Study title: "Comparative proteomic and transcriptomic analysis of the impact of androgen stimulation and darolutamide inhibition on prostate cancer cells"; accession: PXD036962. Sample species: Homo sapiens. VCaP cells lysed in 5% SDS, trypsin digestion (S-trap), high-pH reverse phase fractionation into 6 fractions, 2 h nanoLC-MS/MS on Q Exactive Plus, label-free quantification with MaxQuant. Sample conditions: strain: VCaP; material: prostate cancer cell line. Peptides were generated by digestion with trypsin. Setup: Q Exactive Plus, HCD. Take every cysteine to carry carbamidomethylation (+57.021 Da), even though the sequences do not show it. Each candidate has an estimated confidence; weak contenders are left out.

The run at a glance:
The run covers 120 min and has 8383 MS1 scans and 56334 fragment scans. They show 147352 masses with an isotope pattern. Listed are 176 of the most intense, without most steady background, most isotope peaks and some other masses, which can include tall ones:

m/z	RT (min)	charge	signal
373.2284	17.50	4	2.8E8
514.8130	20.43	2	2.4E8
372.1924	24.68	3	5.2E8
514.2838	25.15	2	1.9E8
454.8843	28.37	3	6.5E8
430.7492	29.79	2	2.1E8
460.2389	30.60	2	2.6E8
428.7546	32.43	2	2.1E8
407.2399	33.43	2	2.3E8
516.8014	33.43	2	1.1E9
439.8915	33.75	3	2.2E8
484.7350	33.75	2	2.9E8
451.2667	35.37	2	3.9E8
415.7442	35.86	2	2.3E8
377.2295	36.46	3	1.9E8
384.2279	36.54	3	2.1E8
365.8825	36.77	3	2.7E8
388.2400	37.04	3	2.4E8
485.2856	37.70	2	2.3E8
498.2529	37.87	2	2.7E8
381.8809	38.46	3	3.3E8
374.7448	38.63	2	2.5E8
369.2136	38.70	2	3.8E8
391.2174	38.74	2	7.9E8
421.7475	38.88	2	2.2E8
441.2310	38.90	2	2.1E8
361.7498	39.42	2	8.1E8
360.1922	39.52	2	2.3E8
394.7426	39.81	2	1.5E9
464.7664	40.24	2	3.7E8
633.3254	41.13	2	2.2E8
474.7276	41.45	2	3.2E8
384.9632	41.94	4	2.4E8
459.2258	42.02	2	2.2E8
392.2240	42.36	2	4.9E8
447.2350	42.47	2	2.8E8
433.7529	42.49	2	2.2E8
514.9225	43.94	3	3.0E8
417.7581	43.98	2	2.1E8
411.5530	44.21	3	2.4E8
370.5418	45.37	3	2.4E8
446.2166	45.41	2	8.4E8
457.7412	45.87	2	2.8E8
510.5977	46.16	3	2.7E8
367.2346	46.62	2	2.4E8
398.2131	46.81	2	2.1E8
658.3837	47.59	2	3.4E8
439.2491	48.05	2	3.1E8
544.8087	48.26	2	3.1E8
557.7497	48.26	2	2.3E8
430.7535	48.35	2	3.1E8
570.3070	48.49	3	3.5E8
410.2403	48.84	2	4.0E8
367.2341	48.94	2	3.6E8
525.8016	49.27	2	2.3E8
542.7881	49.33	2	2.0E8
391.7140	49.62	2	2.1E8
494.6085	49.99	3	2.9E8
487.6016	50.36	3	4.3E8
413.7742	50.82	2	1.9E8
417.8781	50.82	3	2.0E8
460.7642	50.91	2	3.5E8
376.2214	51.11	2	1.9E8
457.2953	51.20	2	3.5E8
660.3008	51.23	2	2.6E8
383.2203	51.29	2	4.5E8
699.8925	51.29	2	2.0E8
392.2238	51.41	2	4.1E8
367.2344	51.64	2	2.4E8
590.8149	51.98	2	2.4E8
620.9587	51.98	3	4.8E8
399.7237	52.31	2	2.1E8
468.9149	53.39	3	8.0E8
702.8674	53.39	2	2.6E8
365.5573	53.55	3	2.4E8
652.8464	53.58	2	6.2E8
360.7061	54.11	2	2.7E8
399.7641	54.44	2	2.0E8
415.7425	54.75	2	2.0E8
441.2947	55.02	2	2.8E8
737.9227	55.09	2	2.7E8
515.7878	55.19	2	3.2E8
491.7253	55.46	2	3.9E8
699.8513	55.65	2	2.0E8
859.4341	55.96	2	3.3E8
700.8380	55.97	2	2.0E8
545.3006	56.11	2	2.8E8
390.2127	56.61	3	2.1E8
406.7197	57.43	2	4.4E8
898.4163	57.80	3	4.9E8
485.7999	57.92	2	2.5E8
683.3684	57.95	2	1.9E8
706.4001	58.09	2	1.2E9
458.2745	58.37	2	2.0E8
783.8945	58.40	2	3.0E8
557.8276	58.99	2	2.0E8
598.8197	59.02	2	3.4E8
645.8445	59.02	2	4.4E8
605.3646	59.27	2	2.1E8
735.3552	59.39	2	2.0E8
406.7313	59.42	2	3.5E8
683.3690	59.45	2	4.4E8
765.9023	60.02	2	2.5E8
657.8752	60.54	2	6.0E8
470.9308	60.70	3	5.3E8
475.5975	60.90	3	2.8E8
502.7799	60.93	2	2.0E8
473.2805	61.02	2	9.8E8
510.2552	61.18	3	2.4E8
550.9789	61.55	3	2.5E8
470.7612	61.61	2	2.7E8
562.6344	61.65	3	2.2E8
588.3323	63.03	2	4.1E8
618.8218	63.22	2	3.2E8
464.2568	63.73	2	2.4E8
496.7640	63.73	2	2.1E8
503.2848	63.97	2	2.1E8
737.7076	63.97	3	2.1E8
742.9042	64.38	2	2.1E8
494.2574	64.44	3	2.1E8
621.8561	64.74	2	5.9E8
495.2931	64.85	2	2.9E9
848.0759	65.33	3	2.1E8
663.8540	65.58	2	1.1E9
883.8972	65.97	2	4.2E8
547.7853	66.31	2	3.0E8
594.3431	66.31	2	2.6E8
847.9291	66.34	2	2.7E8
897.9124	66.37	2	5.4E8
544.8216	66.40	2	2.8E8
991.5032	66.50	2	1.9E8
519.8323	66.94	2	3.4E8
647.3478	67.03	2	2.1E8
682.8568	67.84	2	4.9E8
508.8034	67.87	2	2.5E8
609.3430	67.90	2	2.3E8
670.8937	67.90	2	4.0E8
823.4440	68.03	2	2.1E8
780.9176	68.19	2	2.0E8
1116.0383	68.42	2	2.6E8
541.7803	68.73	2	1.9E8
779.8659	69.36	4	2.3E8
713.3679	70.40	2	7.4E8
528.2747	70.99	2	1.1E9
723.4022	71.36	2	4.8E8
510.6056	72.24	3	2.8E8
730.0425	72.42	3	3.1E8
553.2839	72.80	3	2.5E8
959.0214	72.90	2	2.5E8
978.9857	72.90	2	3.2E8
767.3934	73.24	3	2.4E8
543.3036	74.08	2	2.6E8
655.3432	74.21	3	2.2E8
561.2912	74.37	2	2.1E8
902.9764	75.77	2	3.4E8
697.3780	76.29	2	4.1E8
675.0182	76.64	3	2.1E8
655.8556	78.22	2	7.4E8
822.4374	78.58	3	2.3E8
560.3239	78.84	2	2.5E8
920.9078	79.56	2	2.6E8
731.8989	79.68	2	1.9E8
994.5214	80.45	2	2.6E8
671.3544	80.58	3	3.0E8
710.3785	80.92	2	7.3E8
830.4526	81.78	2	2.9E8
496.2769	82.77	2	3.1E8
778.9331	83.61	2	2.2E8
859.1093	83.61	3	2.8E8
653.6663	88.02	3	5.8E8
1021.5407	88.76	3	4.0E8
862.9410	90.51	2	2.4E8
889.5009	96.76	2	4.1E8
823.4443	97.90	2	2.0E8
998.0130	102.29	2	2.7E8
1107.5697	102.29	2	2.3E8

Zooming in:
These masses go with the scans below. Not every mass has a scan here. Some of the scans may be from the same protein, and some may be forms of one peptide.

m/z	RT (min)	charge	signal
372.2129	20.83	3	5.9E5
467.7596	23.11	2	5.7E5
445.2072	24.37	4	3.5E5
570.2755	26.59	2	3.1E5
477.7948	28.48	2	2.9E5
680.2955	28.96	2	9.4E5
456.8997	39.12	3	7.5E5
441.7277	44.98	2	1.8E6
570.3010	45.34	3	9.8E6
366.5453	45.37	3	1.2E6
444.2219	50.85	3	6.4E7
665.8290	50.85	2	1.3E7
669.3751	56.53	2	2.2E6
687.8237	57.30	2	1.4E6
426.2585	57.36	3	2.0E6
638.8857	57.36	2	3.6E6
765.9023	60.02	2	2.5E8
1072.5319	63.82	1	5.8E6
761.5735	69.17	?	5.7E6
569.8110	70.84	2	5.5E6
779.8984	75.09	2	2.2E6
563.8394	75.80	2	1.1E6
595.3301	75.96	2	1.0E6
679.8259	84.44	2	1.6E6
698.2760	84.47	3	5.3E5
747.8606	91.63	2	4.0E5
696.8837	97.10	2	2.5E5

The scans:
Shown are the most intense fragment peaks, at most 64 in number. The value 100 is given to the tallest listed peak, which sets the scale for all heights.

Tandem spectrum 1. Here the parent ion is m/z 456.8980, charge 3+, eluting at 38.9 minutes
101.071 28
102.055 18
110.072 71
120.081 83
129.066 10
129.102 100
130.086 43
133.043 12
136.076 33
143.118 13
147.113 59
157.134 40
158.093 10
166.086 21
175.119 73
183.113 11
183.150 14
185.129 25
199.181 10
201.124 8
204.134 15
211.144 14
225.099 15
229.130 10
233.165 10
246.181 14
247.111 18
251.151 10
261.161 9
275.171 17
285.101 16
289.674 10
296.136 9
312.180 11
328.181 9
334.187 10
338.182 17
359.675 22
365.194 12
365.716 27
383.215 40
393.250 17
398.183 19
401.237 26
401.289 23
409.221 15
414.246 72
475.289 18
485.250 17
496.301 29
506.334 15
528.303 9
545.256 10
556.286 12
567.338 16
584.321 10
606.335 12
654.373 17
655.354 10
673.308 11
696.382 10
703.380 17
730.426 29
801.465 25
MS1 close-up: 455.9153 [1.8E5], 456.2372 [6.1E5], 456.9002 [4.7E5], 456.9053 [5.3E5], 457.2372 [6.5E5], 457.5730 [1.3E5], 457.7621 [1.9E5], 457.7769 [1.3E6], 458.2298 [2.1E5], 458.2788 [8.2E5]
Assigned peaks: 101.071 imm. Q, 102.055 imm. E, 110.072 imm. H, 120.081 imm. F, 158.093 y1-NH3, 175.119 y1, 285.101 b2, 312.180 y2, 334.187 b3-CH4SO, 383.215 y3, 398.183 b3, 496.301 y4, 545.256 b4, 567.338 y5, 673.308 b5, 696.382 y6
Peptide call: M(+15.99)HLFQEAIAHR 0.99
From: GATOR1 complex protein DEPDC5 (DEPDC5, O75140)
Likely also present: LASHIFVK, 2+, precursor 457.78. Ions: 147.113 y1, 185.129 b2, 246.181 y2, 393.250 y3, 409.221 b4, 506.334 y4, 730.426 y6, 801.465 y7

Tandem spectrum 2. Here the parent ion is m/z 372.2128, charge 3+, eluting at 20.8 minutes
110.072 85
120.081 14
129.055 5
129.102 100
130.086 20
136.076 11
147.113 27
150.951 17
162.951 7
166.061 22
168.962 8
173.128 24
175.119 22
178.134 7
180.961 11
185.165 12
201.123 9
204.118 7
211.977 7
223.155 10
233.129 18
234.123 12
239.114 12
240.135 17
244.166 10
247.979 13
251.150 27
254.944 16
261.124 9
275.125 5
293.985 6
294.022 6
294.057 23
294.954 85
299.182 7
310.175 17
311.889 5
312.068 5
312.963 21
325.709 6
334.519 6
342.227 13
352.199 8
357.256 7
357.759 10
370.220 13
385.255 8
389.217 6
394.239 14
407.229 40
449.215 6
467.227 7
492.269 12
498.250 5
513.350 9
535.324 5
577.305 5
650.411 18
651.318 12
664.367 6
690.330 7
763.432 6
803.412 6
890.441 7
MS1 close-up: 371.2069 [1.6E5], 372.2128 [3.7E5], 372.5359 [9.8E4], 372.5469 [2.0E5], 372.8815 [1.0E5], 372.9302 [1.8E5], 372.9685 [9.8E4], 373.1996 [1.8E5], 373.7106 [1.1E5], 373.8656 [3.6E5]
Assigned peaks: 110.072 imm. H, 129.102 y1-H2O, 130.086 y1-NH3, 136.076 imm. Y, 147.113 y1, 204.118 y3++, 223.155 a2, 251.150 b2, 310.175 y2, 334.519 y8+++, 352.199 b3, 389.217 y3-H2O, 407.229 y3, 467.227 int. HTVE, 492.269 y8-H2O++, 535.324 y4, 664.367 y5, 763.432 y6
Peptide call: IHTVEKPYK 0.99
From: Zinc finger protein 664 (ZNF664, Q8N3J9) (or a close relative)

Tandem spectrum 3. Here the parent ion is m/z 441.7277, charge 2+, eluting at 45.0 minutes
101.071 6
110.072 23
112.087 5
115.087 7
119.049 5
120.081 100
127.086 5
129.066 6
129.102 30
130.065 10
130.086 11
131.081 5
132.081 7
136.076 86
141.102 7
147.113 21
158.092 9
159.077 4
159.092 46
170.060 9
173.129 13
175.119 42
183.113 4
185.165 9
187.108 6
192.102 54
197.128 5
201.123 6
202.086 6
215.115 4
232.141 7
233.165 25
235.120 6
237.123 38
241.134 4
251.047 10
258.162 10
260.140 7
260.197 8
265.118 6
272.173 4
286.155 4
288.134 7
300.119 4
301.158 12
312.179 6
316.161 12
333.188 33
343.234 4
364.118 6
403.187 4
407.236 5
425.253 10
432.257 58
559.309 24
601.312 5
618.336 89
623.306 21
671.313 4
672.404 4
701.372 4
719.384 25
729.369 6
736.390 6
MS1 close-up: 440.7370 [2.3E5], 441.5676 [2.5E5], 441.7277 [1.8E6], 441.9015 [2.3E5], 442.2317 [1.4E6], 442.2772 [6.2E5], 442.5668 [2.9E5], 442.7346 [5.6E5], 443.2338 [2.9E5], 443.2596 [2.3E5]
Assigned peaks: 112.087 imm. R-NH3, 131.081 int. TG-CO, 136.076 imm. Y, 158.092 y1-NH3, 159.077 int. TG, 159.092 imm. W, 173.129 int. VT-CO, 175.119 y1, 183.113 int. VT-H2O, 201.123 int. VT, 215.115 y2-NH3, 232.141 y2, 237.123 a2, 258.162 int. WV-CO, 260.140 int. TW-CO, 265.118 b2, 286.155 int. WV, 288.134 int. TW, 301.158 y5-NH3++, 316.161 y3-NH3, 333.188 y3, 432.257 y4, 601.312 y5-NH3, 618.336 y5, 701.372 y6-H2O, 719.384 y6
Peptide call: YTWVTGR 0.99
From: Suppressor of tumorigenicity 7 protein (ST7, Q9NRC1)

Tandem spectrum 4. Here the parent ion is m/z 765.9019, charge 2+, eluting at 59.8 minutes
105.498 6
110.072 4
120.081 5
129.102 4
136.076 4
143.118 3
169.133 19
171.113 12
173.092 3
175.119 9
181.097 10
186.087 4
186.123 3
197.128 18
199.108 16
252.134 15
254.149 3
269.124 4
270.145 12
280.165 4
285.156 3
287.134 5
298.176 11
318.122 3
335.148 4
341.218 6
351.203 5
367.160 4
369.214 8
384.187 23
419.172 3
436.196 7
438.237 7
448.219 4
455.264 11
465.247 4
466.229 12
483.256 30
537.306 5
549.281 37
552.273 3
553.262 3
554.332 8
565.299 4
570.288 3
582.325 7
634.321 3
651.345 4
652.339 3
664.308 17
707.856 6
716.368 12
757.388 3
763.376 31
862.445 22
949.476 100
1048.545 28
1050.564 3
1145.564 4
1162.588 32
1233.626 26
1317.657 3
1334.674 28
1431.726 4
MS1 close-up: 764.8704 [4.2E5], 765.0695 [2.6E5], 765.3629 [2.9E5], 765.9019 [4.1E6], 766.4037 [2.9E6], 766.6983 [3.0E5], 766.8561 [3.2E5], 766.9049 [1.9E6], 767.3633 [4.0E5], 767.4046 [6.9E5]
Assigned peaks: 169.133 a2, 171.113 int. PT-CO, 173.092 int. TA, 175.119 y1, 181.097 int. PT-H2O, 186.087 int. AN, 197.128 b2, 199.108 int. PT, 252.134 int. PTA-H2O, 269.124 int. TAN-H2O, 270.145 int. PTA, 280.165 b3-H2O, 285.156 int. ANV, 287.134 int. TAN, 298.176 b3, 318.122 y2-NH3, 335.148 y2, 341.218 a4, 351.203 b4-H2O, 369.214 b4, 384.187 int. PTAN, 419.172 y3-NH3, 436.196 y3, 455.264 a5, 465.247 b5-H2O, 466.229 b5-NH3, 483.256 b5, 549.281 y4, 554.332 a6, 565.299 b6-NH3, 570.288 int. PTANVS, 582.325 b6, 651.345 b7-H2O, 664.308 y5, 707.856 y13-NH3++, 716.368 y13++, 757.388 precursor-NH3++, 763.376 y6, 862.445 y7, 949.476 y8, 1048.545 y9, 1145.564 y10-NH3, 1162.588 y10, 1233.626 y11, 1317.657 y12-NH3, 1334.674 y12, 1431.726 y13
Peptide call: VPTANVSVVDLTCR 0.99
From: Glyceraldehyde-3-phosphate dehydrogenase (GAPDH, P04406)

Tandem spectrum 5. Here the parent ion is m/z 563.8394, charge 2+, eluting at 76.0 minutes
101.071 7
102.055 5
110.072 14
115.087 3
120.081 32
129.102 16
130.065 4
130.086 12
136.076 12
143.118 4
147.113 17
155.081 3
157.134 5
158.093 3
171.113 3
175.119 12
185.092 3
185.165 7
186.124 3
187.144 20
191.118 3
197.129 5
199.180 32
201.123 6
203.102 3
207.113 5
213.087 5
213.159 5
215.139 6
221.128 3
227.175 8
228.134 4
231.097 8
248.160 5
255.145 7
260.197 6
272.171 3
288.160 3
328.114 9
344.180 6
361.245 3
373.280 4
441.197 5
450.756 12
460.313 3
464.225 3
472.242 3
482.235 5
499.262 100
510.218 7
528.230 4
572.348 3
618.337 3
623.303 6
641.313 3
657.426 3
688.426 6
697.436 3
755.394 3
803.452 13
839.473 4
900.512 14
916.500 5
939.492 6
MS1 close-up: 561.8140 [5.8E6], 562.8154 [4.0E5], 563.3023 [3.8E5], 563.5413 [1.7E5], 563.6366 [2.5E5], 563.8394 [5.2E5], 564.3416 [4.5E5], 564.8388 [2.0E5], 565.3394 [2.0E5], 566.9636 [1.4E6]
Assigned peaks: 129.102 y1-H2O, 130.086 y1-NH3, 147.113 y1, 199.180 a2, 227.175 b2, 260.197 y2, 328.114 int. PDD, 373.280 y3, 441.197 int. IPDD, 450.756 y8++, 460.313 y4, 528.230 int. PDDLS, 641.313 int. PDDLSL, 688.426 y6, 803.452 y7, 900.512 y8
Peptide call: LIPDDLSLLK 0.99
From: NFATC2-interacting protein (NFATC2IP, Q8NCF5)

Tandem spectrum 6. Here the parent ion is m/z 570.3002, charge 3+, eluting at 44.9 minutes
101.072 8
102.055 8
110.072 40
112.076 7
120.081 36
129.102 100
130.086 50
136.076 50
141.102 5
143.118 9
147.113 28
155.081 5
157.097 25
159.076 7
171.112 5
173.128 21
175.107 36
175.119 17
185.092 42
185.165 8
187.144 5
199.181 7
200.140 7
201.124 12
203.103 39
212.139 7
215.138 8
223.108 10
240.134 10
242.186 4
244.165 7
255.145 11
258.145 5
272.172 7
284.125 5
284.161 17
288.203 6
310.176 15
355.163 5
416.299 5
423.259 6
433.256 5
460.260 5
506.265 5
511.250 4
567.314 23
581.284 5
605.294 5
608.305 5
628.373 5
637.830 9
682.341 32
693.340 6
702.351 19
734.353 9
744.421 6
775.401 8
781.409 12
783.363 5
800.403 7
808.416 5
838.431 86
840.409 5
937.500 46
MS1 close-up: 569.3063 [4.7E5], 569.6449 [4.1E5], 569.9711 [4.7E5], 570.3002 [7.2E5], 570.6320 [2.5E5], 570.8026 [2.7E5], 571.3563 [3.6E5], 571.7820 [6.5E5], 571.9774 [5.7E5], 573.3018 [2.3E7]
Assigned peaks: 101.072 imm. Q, 120.081 imm. F, 129.102 y1-H2O, 130.086 y1-NH3, 147.113 y1, 242.186 y2-H2O, 608.305 y5, 744.421 y7-CH4SO, 783.363 b7-NH3, 800.403 b7, 808.416 y7
Peptide call: KPFQANNVSLSNM(+15.99)IK isolated at M+2 0.35
From: Non-lysosomal glucosylceramidase (GBA2, Q9HCG7), if the peptide is right

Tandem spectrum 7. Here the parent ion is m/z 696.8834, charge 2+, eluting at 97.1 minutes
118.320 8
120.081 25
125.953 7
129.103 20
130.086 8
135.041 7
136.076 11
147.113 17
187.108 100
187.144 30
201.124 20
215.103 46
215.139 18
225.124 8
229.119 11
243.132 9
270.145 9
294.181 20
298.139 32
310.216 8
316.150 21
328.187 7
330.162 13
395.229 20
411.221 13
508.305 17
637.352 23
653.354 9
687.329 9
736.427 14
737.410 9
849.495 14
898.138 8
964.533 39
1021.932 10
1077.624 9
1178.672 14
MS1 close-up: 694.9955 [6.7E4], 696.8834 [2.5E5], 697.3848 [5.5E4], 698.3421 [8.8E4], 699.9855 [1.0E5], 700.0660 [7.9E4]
Assigned peaks: 120.081 imm. F, 129.103 y1-H2O, 130.086 y1-NH3, 147.113 y1, 187.108 a2, 187.144 int. TL-CO, 201.124 int. VT, 215.103 b2, 215.139 int. TL, 225.124 int. EL-H2O, 229.119 int. LD, 243.132 int. EL, 294.181 y2, 298.139 b3-H2O, 316.150 b3, 328.187 int. DLV, 395.229 y3, 411.221 b4-H2O, 508.305 y4, 637.352 y5, 736.427 y6, 849.495 y7, 964.533 y8, 1077.624 y9, 1178.672 y10
Peptide call: DVTLDLVELTFK 0.99
From: GATOR1 complex protein DEPDC5 (DEPDC5, O75140)

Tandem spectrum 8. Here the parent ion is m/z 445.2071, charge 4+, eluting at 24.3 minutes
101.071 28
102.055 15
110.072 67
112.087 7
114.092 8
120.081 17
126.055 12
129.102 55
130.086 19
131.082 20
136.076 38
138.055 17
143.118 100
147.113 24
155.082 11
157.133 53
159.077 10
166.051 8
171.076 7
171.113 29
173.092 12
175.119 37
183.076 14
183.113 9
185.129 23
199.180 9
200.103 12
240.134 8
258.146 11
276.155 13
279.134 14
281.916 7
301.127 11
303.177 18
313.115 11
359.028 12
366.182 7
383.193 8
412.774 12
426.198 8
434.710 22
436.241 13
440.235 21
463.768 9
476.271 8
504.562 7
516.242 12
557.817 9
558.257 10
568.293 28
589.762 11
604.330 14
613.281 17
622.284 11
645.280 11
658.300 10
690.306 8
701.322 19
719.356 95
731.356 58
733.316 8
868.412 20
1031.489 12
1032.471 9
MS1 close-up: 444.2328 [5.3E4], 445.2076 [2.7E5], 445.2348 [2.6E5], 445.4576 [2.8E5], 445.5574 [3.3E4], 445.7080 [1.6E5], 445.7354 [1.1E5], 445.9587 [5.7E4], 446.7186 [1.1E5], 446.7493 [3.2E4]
Assigned peaks: 101.071 imm. Q, 102.055 imm. E, 110.072 imm. H, 112.087 imm. R-NH3, 136.076 imm. Y, 157.133 a2, 175.119 y1, 185.129 b2, 303.177 y2, 366.182 y5++, 383.193 b4-NH3, 426.198 y6-NH3++, 434.710 y6++, 440.235 y3, 516.242 y7++, 568.293 y4, 589.762 y8++, 645.280 y9-H2O++, 731.356 y5, 733.316 y11++, 868.412 y6, 1031.489 y7
Peptide call: LAQSAEM(+15.99)YHYQHQR 0.99
From: Neural proliferation differentiation and control protein 1 (NPDC1, Q9NQX5)

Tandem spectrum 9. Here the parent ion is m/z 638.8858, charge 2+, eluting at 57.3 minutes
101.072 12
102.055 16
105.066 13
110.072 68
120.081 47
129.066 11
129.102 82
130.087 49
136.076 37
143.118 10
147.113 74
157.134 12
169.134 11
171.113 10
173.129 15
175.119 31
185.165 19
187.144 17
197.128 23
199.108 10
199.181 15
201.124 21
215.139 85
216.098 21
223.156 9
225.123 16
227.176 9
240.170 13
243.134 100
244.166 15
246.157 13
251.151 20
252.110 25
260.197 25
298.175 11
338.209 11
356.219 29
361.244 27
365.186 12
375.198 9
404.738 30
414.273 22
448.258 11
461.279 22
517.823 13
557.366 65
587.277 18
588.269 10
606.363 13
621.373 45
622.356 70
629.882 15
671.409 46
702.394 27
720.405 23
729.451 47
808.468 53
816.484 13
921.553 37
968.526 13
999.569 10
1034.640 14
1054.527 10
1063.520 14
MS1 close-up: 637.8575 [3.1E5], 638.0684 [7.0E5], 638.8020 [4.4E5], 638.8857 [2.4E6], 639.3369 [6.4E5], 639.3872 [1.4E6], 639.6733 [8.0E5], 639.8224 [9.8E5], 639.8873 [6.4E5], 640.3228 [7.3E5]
Assigned peaks: 102.055 a1, 110.072 imm. H, 129.102 y1-H2O, 130.087 y1-NH3, 147.113 y1, 169.134 int. PV-CO, 173.129 int. VT-CO, 197.128 int. PV, 199.181 int. LI-CO, 201.124 int. VT, 215.139 a2, 223.156 int. LH-CO, 225.123 b2-H2O, 227.176 int. LI, 243.134 b2, 251.151 int. LH, 252.110 int. HN, 260.197 y2, 298.175 int. PVT, 338.209 b3-H2O, 356.219 b3, 361.244 y3, 404.738 y7++, 461.279 y8++, 517.823 y9++, 557.366 y5, 606.363 b5, 629.882 precursor-H2O++, 671.409 y6, 702.394 b6-H2O, 720.405 b6, 808.468 y7, 921.553 y8, 999.569 b9-H2O, 1034.640 y9
Peptide call: ELILHNPVTLK 0.99
From: Probable ATP-dependent RNA helicase DDX56 (DDX56, Q9NY93)

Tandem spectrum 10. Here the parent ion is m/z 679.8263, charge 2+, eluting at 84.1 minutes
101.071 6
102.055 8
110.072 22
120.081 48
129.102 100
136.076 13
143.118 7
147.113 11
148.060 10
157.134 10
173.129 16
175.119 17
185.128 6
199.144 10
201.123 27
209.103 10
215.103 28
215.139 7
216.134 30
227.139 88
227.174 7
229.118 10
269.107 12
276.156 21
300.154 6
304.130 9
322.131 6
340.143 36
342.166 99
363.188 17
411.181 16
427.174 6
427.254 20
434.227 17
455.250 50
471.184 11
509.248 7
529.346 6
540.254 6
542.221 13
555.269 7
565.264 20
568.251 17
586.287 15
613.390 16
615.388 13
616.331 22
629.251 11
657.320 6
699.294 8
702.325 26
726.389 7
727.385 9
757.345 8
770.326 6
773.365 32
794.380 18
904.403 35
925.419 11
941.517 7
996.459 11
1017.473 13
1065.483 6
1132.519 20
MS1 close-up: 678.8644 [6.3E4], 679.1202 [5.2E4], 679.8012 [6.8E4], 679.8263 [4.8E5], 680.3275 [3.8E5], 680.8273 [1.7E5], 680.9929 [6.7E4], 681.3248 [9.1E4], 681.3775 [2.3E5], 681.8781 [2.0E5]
Assigned peaks: 102.055 imm. E, 110.072 imm. H, 148.060 y1, 199.144 a2, 201.123 int. DL-CO, 209.103 int. AH, 215.103 int. VD, 216.134 int. SK, 227.139 b2, 229.118 int. DL, 269.107 int. HM, 276.156 y2, 340.143 int. MAH, 342.166 b3, 363.188 y3, 411.181 int. AHMA, 427.174 int. HMAS, 427.254 a4, 434.227 y4, 455.250 b4, 471.184 int. MAHM, 509.248 y9++, 565.264 y5, 586.287 b5, 657.320 b6, 702.325 y6, 773.365 y7, 794.380 b7, 904.403 y8, 925.419 b8, 996.459 b9, 1017.473 y9, 1065.483 b10-H2O, 1132.519 y10
Peptide call: (+27.99)-VVDLMAHMASKE 0.90
From: Glyceraldehyde-3-phosphate dehydrogenase (GAPDH, P04406)

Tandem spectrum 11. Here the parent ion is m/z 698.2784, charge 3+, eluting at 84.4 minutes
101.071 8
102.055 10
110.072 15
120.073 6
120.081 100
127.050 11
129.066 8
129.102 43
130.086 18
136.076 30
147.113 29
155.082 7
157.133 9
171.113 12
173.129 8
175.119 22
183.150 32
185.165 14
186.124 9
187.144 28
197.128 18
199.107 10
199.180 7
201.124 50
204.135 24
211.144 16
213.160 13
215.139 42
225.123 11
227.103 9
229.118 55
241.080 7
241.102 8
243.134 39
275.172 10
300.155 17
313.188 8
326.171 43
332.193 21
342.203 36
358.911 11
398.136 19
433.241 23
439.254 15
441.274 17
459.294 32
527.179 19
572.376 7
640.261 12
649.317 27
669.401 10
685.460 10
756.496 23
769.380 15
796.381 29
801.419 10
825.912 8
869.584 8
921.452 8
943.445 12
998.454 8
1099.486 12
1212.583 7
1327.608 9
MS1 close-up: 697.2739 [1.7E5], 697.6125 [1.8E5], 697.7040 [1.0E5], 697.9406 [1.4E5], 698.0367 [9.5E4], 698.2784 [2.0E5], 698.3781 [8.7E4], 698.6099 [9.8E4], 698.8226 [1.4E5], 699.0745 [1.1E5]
Assigned peaks: no ion series assigned
Peptide call: unknown

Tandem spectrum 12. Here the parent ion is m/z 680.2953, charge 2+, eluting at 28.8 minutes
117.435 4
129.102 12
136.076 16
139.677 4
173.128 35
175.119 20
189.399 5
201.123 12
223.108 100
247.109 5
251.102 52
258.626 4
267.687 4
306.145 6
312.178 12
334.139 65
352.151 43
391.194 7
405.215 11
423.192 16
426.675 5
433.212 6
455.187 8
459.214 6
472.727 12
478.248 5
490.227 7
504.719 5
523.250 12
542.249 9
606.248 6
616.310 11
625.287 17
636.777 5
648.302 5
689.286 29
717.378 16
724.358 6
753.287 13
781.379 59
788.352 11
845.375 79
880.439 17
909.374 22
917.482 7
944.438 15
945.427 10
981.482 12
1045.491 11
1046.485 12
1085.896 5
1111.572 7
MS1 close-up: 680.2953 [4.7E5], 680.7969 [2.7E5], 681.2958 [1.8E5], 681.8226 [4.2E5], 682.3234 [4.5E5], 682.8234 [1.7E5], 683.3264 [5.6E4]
Assigned peaks: 136.076 imm. Y, 173.128 int. TV-CO, 175.119 y1, 201.123 int. TV, 223.108 a2, 251.102 b2, 312.178 y2, 334.139 b3-H2O, 352.151 b3, 423.192 y7-CH4SO++, 426.675 y6++, 433.212 b4-H2O, 455.187 y7++, 459.214 y3, 490.227 b5-H2O, 636.777 y10++, 689.286 y5-CH4SO, 753.287 y5, 788.352 y6-CH4SO, 845.375 y7-CH4SO, 909.374 y7, 944.438 y8-CH4SO, 1045.491 y9-CH4SO, 1046.485 y9-CH4SO isotope
Peptide call: SYTVGVM(+31.99)MM(+15.99)HR 0.45; else SYTVGVMM(+31.99)M(+15.99)HR 0.40
Too few site-determining ions to place the modification firmly.
From: Serpin H1 (SERPINH1, P50454)

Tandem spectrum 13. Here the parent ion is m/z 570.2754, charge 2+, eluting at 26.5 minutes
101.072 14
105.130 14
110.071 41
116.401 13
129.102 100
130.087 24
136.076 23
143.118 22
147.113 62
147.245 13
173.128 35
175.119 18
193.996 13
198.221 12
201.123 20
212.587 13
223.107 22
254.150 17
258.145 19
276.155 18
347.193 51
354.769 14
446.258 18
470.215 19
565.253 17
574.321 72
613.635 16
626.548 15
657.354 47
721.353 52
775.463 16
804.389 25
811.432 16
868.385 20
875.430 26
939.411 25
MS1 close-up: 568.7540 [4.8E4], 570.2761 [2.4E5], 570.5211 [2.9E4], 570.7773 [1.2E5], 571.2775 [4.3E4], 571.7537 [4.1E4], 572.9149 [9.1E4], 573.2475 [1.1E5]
Assigned peaks: 129.102 y1-H2O, 130.087 y1-NH3, 147.113 y1, 173.128 a2, 201.123 b2, 254.150 b3-H2O, 258.145 y2-H2O, 276.155 y2, 347.193 y3, 446.258 y4, 470.215 y9++, 574.321 y6, 657.354 y7-CH4SO, 721.353 y7, 804.389 y8-CH4SO, 868.385 y8, 875.430 y9-CH4SO, 939.411 y9
Peptide call: LSAM(+15.99)M(+15.99)GAVAEK 0.99
From: N(6)-adenosine-methyltransferase catalytic subunit METTL3 (METTL3, Q86U44)

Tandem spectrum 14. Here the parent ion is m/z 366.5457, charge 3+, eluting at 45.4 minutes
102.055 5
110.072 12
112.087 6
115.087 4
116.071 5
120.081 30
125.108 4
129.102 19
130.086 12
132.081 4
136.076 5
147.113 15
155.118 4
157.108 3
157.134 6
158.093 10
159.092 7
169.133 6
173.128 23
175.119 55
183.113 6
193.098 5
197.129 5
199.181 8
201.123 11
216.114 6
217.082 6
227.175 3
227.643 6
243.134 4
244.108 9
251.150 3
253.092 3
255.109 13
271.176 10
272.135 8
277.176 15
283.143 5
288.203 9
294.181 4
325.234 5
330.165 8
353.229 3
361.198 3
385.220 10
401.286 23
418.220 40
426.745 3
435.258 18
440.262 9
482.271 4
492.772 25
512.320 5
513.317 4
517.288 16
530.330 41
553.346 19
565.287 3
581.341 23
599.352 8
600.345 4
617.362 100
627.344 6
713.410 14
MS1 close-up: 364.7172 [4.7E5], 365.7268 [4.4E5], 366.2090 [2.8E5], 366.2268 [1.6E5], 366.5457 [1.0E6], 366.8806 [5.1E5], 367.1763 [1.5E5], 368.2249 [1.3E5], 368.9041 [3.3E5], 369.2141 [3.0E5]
Assigned peaks: 112.087 imm. R-NH3, 157.108 y1-H2O, 158.093 y1-NH3, 159.092 imm. W, 175.119 y1, 201.123 a2, 353.229 int. RPV, 361.198 y2, 385.220 b3, 418.220 y3, 426.745 y7-NH3++, 435.258 y7++, 482.271 b4, 492.772 y8++, 517.288 y4, 553.346 a5, 581.341 b5, 713.410 y6
Peptide call: LDRPVVGWR 0.99
From: Dehydrogenase/reductase SDR family member 13 (DHRS13, Q6UX07)

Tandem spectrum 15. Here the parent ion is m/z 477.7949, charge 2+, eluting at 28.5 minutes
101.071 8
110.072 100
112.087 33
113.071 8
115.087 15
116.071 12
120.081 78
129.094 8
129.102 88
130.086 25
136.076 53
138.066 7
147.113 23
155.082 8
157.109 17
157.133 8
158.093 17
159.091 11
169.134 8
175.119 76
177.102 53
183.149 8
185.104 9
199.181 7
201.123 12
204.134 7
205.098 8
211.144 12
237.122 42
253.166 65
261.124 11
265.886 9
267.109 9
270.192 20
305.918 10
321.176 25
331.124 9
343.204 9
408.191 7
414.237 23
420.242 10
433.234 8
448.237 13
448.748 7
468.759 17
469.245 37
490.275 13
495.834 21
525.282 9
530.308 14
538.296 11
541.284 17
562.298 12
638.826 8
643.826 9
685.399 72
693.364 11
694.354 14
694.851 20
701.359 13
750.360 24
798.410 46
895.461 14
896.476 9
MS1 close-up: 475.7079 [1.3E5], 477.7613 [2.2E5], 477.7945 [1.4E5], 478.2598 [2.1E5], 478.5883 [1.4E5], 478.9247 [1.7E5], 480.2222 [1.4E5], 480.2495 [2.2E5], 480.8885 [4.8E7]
Assigned peaks: 112.087 imm. R-NH3, 157.109 y1-H2O, 158.093 y1-NH3, 175.119 y1, 253.166 b2-NH3, 270.192 b2, 343.204 y6++, 685.399 y6
Peptide call: LRPIVSNR 0.75
From: Bone morphogenetic protein receptor type-1A (BMPR1A, P36894), if the peptide is right

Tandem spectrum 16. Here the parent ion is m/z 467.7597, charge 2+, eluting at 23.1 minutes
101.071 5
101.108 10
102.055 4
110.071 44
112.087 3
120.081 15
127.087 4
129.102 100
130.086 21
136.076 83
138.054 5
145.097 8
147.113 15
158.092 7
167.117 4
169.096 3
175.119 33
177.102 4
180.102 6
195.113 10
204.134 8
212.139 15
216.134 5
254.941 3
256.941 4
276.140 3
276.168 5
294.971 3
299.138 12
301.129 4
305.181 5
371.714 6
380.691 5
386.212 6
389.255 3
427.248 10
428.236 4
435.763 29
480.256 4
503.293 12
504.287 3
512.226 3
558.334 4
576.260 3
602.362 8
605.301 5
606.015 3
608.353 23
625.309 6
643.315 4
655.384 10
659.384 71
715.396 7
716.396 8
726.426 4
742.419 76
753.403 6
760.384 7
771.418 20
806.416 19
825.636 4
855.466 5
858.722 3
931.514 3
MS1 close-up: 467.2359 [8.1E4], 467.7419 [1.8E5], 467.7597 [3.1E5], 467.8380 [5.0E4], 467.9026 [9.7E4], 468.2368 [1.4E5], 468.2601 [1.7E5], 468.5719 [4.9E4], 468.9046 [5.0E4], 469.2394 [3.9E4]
Assigned peaks: 101.108 a1, 112.087 imm. R-NH3, 158.092 y1-NH3, 175.119 y1, 212.139 b2-CH4SO, 276.140 b2, 276.168 y2, 389.255 y3, 435.763 precursor-CH4SO++, 503.293 y4, 602.362 y5, 659.384 y6, 742.419 y7-CH4SO, 806.416 y7
Peptide call: KM(+15.99)GVNLTR 0.99
From: Pyrroline-5-carboxylate reductase 2 (PYCR2, Q96C36)

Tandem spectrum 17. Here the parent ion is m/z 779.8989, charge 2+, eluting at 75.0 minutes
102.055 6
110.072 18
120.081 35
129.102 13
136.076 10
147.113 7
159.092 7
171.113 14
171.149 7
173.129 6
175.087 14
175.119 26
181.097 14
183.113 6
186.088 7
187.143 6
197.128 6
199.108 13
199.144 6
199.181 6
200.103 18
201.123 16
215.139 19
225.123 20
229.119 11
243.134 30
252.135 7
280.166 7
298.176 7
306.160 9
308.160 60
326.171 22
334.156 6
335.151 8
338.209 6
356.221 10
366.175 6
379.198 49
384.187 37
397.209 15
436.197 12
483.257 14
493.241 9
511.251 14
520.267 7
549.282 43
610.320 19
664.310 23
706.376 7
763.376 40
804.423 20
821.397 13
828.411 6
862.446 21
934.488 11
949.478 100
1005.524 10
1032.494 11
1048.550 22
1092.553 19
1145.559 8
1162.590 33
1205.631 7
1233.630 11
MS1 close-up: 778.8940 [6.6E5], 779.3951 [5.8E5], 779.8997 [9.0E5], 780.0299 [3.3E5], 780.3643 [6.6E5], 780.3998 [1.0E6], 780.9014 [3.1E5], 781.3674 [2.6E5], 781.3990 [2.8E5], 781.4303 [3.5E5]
Relative to scan 4, the neutral mass is about 27.99 Da heavier. Shared peaks include scan 4's y4, y5, y6, y7, y8, y9, y10 and y11. Shifted by that mass: scan 4's b2 to 225.123, b3 to 326.171, b4 to 397.209, b5 to 511.251, b6 to 610.320.
Assigned peaks: 171.113 int. PT-CO, 171.149 int. VV-CO, 175.119 y1, 181.097 int. PT-H2O, 186.088 int. AN, 187.143 int. LT-CO, 197.128 a2, 199.108 int. PT, 199.144 int. VV, 201.123 int. DL-CO, 215.139 int. LT, 225.123 b2, 229.119 int. DL, 298.176 a3, 308.160 b3-H2O, 326.171 b3, 335.151 y2, 379.198 b4-H2O, 384.187 int. PTAN, 397.209 b4, 436.197 y3, 483.257 a5, 493.241 b5-H2O, 511.251 b5, 549.282 y4, 610.320 b6, 664.310 y5, 763.376 y6, 862.446 y7, 949.478 y8, 1048.550 y9, 1145.559 y10-NH3, 1162.590 y10, 1233.630 y11
Peptide call: (+27.99)-VPTANVSVVDLTCR 0.90
From: Glyceraldehyde-3-phosphate dehydrogenase (GAPDH, P04406)

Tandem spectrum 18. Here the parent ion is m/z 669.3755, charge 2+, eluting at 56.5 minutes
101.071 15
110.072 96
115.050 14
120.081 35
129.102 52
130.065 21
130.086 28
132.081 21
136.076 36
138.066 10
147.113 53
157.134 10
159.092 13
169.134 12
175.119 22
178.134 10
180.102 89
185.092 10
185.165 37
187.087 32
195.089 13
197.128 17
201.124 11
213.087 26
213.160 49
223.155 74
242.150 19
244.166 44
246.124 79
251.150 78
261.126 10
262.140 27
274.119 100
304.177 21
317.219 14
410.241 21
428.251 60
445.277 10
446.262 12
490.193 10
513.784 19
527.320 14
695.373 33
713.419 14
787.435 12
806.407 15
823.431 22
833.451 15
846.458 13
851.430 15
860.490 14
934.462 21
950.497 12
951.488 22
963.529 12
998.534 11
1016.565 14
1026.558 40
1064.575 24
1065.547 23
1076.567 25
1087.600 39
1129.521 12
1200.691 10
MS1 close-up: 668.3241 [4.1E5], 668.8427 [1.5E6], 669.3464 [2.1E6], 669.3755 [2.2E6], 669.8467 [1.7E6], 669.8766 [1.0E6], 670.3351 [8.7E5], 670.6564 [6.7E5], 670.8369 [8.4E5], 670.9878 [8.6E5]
Assigned peaks: 110.072 imm. H, 129.102 y1-H2O, 130.086 y1-NH3, 147.113 y1, 223.155 a2, 242.150 int. LAG, 251.150 b2, 262.140 y2, 304.177 b3-H2O, 428.251 y4-H2O, 446.262 y4, 846.458 y8, 963.529 b10, 1016.565 y10, 1087.600 y11, 1200.691 y12
Peptide call: HLAGLGLTEAIDK 0.99
From: Serpin H1 (SERPINH1, P50454)

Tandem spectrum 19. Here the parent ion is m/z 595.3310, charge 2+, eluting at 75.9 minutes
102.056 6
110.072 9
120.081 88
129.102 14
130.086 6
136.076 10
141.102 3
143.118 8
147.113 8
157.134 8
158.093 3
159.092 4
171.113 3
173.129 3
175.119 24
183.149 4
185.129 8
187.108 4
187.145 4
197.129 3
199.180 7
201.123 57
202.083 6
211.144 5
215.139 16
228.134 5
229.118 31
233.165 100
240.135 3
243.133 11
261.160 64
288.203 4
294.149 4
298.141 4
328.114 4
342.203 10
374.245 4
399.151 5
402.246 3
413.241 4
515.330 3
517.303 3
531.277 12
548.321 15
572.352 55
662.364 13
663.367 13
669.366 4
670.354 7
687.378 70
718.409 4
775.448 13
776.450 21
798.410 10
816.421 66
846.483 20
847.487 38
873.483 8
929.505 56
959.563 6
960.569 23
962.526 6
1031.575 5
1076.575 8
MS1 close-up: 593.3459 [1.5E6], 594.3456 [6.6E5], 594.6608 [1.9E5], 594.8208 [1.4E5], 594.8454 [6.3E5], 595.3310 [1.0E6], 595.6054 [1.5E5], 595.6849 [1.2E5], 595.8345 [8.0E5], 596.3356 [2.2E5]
Assigned peaks: 102.056 imm. E, 120.081 imm. F, 143.118 int. GL-CO, 158.093 y1-NH3, 171.113 int. GL, 175.119 y1, 215.139 int. LE-CO, 228.134 int. LN, 233.165 a2, 243.133 int. LE, 261.160 b2, 288.203 y2, 374.245 b3, 402.246 y3, 515.330 y4, 572.352 y5, 670.354 y6-NH3, 687.378 y6, 798.410 y7-H2O, 816.421 y7, 929.505 y8, 1076.575 y9
Peptide call: LFLEN(+0.98)GLNLR 0.99
From: Transient receptor potential cation channel subfamily M member 8 (TRPM8, Q7Z2W7)

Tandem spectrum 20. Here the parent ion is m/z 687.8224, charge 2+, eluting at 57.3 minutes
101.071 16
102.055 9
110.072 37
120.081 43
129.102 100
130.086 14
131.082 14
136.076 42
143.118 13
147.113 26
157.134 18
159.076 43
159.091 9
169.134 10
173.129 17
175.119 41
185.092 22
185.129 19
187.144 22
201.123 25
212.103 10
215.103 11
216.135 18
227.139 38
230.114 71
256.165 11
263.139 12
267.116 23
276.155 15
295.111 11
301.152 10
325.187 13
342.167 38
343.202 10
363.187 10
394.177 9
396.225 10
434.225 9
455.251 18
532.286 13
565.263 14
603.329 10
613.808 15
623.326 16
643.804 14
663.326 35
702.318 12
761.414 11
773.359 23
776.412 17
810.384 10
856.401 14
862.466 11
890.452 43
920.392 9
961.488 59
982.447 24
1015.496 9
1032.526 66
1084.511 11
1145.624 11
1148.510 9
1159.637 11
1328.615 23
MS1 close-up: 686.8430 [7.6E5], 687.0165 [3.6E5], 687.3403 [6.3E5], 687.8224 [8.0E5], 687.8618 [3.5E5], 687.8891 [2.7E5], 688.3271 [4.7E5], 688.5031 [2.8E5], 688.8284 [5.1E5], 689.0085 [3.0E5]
Relative to scan 10, the neutral mass is about 15.99 Da heavier. Recurring here: scan 10's b3, b4, y2, y3, y4, y5, y6 and y7. Shifted by that mass: that scan's b7 to 810.384, y8 to 920.392, y10 to 1148.510.
Assigned peaks: 102.055 imm. E, 110.072 imm. H, 227.139 b2, 276.155 y2, 342.167 b3, 363.187 y3, 434.225 y4, 455.251 b4, 565.263 y5, 702.318 y6, 773.359 y7, 810.384 b7, 856.401 y8-CH4SO, 920.392 y8, 1084.511 y10-CH4SO, 1148.510 y10
Peptide call: (+27.99)-VVDLM(+15.99)AHMASKE 0.85
From: Glyceraldehyde-3-phosphate dehydrogenase (GAPDH, P04406)

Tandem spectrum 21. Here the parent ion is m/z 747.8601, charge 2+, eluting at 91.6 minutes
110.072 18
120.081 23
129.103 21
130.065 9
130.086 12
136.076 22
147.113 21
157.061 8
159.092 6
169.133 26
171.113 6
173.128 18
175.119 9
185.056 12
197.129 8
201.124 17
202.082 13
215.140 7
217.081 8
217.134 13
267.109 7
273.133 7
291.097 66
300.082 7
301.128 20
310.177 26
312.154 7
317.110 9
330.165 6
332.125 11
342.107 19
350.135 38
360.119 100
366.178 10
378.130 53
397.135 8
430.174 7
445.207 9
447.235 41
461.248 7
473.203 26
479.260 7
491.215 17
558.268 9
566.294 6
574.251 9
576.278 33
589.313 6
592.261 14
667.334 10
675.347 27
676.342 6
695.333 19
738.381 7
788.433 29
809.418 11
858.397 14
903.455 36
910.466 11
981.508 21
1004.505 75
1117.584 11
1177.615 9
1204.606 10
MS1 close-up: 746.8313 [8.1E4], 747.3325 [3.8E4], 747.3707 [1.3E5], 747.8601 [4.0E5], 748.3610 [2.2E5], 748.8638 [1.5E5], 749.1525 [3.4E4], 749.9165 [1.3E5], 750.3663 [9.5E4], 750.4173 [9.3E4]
Assigned peaks: 110.072 imm. H, 120.081 imm. F, 129.103 y1-H2O, 130.086 y1-NH3, 136.076 imm. Y, 147.113 y1, 173.128 int. SL-CO, 197.129 int. LT-H2O, 201.124 int. SL, 215.140 int. LT, 217.081 int. TD, 267.109 int. EH, 273.133 int. HY-CO, 291.097 b2, 301.128 int. HY, 310.177 y2, 312.154 int. LTD-H2O, 330.165 int. LTD, 350.135 a3, 360.119 b3-H2O, 366.178 int. VEH, 378.130 b3, 430.174 int. EHY, 447.235 y3, 473.203 b4-H2O, 479.260 int. LVEH, 491.215 b4, 558.268 y4-H2O, 574.251 b5-H2O, 576.278 y4, 592.261 b5, 675.347 y5, 788.433 y6, 903.455 y7, 1004.505 y8, 1117.584 y9
Peptide call: (+27.99)-FDSLTDLVEHYK 0.90
From: Tyrosine-protein phosphatase non-receptor type 11 (PTPN11, Q06124)

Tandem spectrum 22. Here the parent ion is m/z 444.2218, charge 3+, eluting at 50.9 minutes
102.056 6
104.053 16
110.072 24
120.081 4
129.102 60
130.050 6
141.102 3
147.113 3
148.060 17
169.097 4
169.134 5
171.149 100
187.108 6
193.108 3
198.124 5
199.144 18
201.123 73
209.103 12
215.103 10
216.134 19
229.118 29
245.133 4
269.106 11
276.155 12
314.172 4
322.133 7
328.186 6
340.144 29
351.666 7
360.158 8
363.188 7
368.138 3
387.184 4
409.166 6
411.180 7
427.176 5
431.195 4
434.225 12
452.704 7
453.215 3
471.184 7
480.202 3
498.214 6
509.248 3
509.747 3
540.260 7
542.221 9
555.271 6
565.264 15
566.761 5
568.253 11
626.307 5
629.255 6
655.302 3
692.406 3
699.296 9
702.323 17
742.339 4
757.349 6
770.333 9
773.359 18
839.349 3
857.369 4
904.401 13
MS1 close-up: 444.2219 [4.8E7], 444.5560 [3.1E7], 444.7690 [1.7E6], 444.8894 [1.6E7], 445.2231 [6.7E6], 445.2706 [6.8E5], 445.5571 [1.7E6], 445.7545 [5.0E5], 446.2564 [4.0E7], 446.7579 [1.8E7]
Relative to scan 10, the neutral mass is about 27.99 Da lighter. Recurring here: that scan's y2, y3, y4, y5, y6, y7, y8 and y9++. Shifted by that mass: scan 10's b2 to 199.144, b3 to 314.172.
Assigned peaks: 102.056 imm. E, 104.053 imm. M, 110.072 imm. H, 130.050 y1-H2O, 148.060 y1, 171.149 a2, 187.108 int. VD-CO, 198.124 int. SK-H2O, 199.144 b2, 201.123 int. DL-CO, 209.103 y4-NH3++, 215.103 int. VD, 216.134 int. SK, 229.118 int. DL, 245.133 int. LM, 269.106 int. HM, 276.155 y2, 314.172 b3, 328.186 int. VDL, 340.144 int. MAH, 351.666 y6++, 360.158 int. DLM, 363.188 y3, 387.184 y7++, 411.180 int. AHMA, 427.176 int. HMAS, 431.195 int. DLMA, 434.225 y4, 452.704 y8++, 471.184 int. MAHM, 509.248 y9++, 509.747 y9++ isotope, 565.264 y5, 566.761 y10++, 702.323 y6, 773.359 y7, 904.401 y8
Peptide call: VVDLMAHMASKE 0.99
From: Glyceraldehyde-3-phosphate dehydrogenase (GAPDH, P04406)

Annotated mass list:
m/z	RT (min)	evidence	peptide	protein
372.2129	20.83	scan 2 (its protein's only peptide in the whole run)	IHTVEKPYK	ZNF664 (or a close relative) (rests on one peptide)
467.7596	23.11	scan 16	KM(+15.99)GVNLTR	PYCR2
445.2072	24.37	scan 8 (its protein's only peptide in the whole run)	LAQSAEM(+15.99)YHYQHQR	NPDC1 (rests on one peptide)
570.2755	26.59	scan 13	LSAM(+15.99)M(+15.99)GAVAEK	METTL3
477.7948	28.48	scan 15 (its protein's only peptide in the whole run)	LRPIVSNR (uncertain)	BMPR1A, if the peptide is right (rests on one peptide)
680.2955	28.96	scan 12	SYTVGVM(+31.99)MM(+15.99)HR (site uncertain)	SERPINH1
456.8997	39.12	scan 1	M(+15.99)HLFQEAIAHR	DEPDC5
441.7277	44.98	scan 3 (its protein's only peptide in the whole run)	YTWVTGR	ST7 (rests on one peptide)
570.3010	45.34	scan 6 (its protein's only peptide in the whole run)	KPFQANNVSLSNM(+15.99)IK isolated at M+2 (only a guess)	GBA2, if the peptide is right (rests on one peptide)
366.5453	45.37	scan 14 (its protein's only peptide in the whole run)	LDRPVVGWR	DHRS13 (rests on one peptide)
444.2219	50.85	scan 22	VVDLMAHMASKE	GAPDH
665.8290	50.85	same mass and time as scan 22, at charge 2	VVDLMAHMASKE	GAPDH
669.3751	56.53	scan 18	HLAGLGLTEAIDK	SERPINH1
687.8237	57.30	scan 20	(+27.99)-VVDLM(+15.99)AHMASKE	GAPDH
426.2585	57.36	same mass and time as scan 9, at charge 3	ELILHNPVTLK	DDX56
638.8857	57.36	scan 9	ELILHNPVTLK	DDX56
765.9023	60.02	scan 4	VPTANVSVVDLTCR	GAPDH
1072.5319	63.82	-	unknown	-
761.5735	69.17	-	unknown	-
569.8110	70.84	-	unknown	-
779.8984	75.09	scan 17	(+27.99)-VPTANVSVVDLTCR	GAPDH
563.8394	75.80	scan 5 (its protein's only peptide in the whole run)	LIPDDLSLLK	NFATC2IP (rests on one peptide)
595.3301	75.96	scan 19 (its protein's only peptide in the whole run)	LFLEN(+0.98)GLNLR	TRPM8 (rests on one peptide)
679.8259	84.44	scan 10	(+27.99)-VVDLMAHMASKE	GAPDH
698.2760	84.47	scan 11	unknown	-
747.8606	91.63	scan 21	(+27.99)-FDSLTDLVEHYK	PTPN11
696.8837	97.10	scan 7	DVTLDLVELTFK	DEPDC5

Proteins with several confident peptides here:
- Scans 1 and 7: 2 peptides of GATOR1 complex protein DEPDC5 (DEPDC5, O75140). These scans cover residues 94-105 and 1469-1479 of its 1603 residues.
- Scans 4, 10, 17, 20 and 22: 2 peptides of Glyceraldehyde-3-phosphate dehydrogenase (GAPDH, P04406). These scans cover residues 235-248 and 324-335 of its 335 residues.
- Scans 12 and 18: 2 peptides of Serpin H1 (SERPINH1, P50454). These scans cover residues 229-239 and 320-332 of its 418 residues.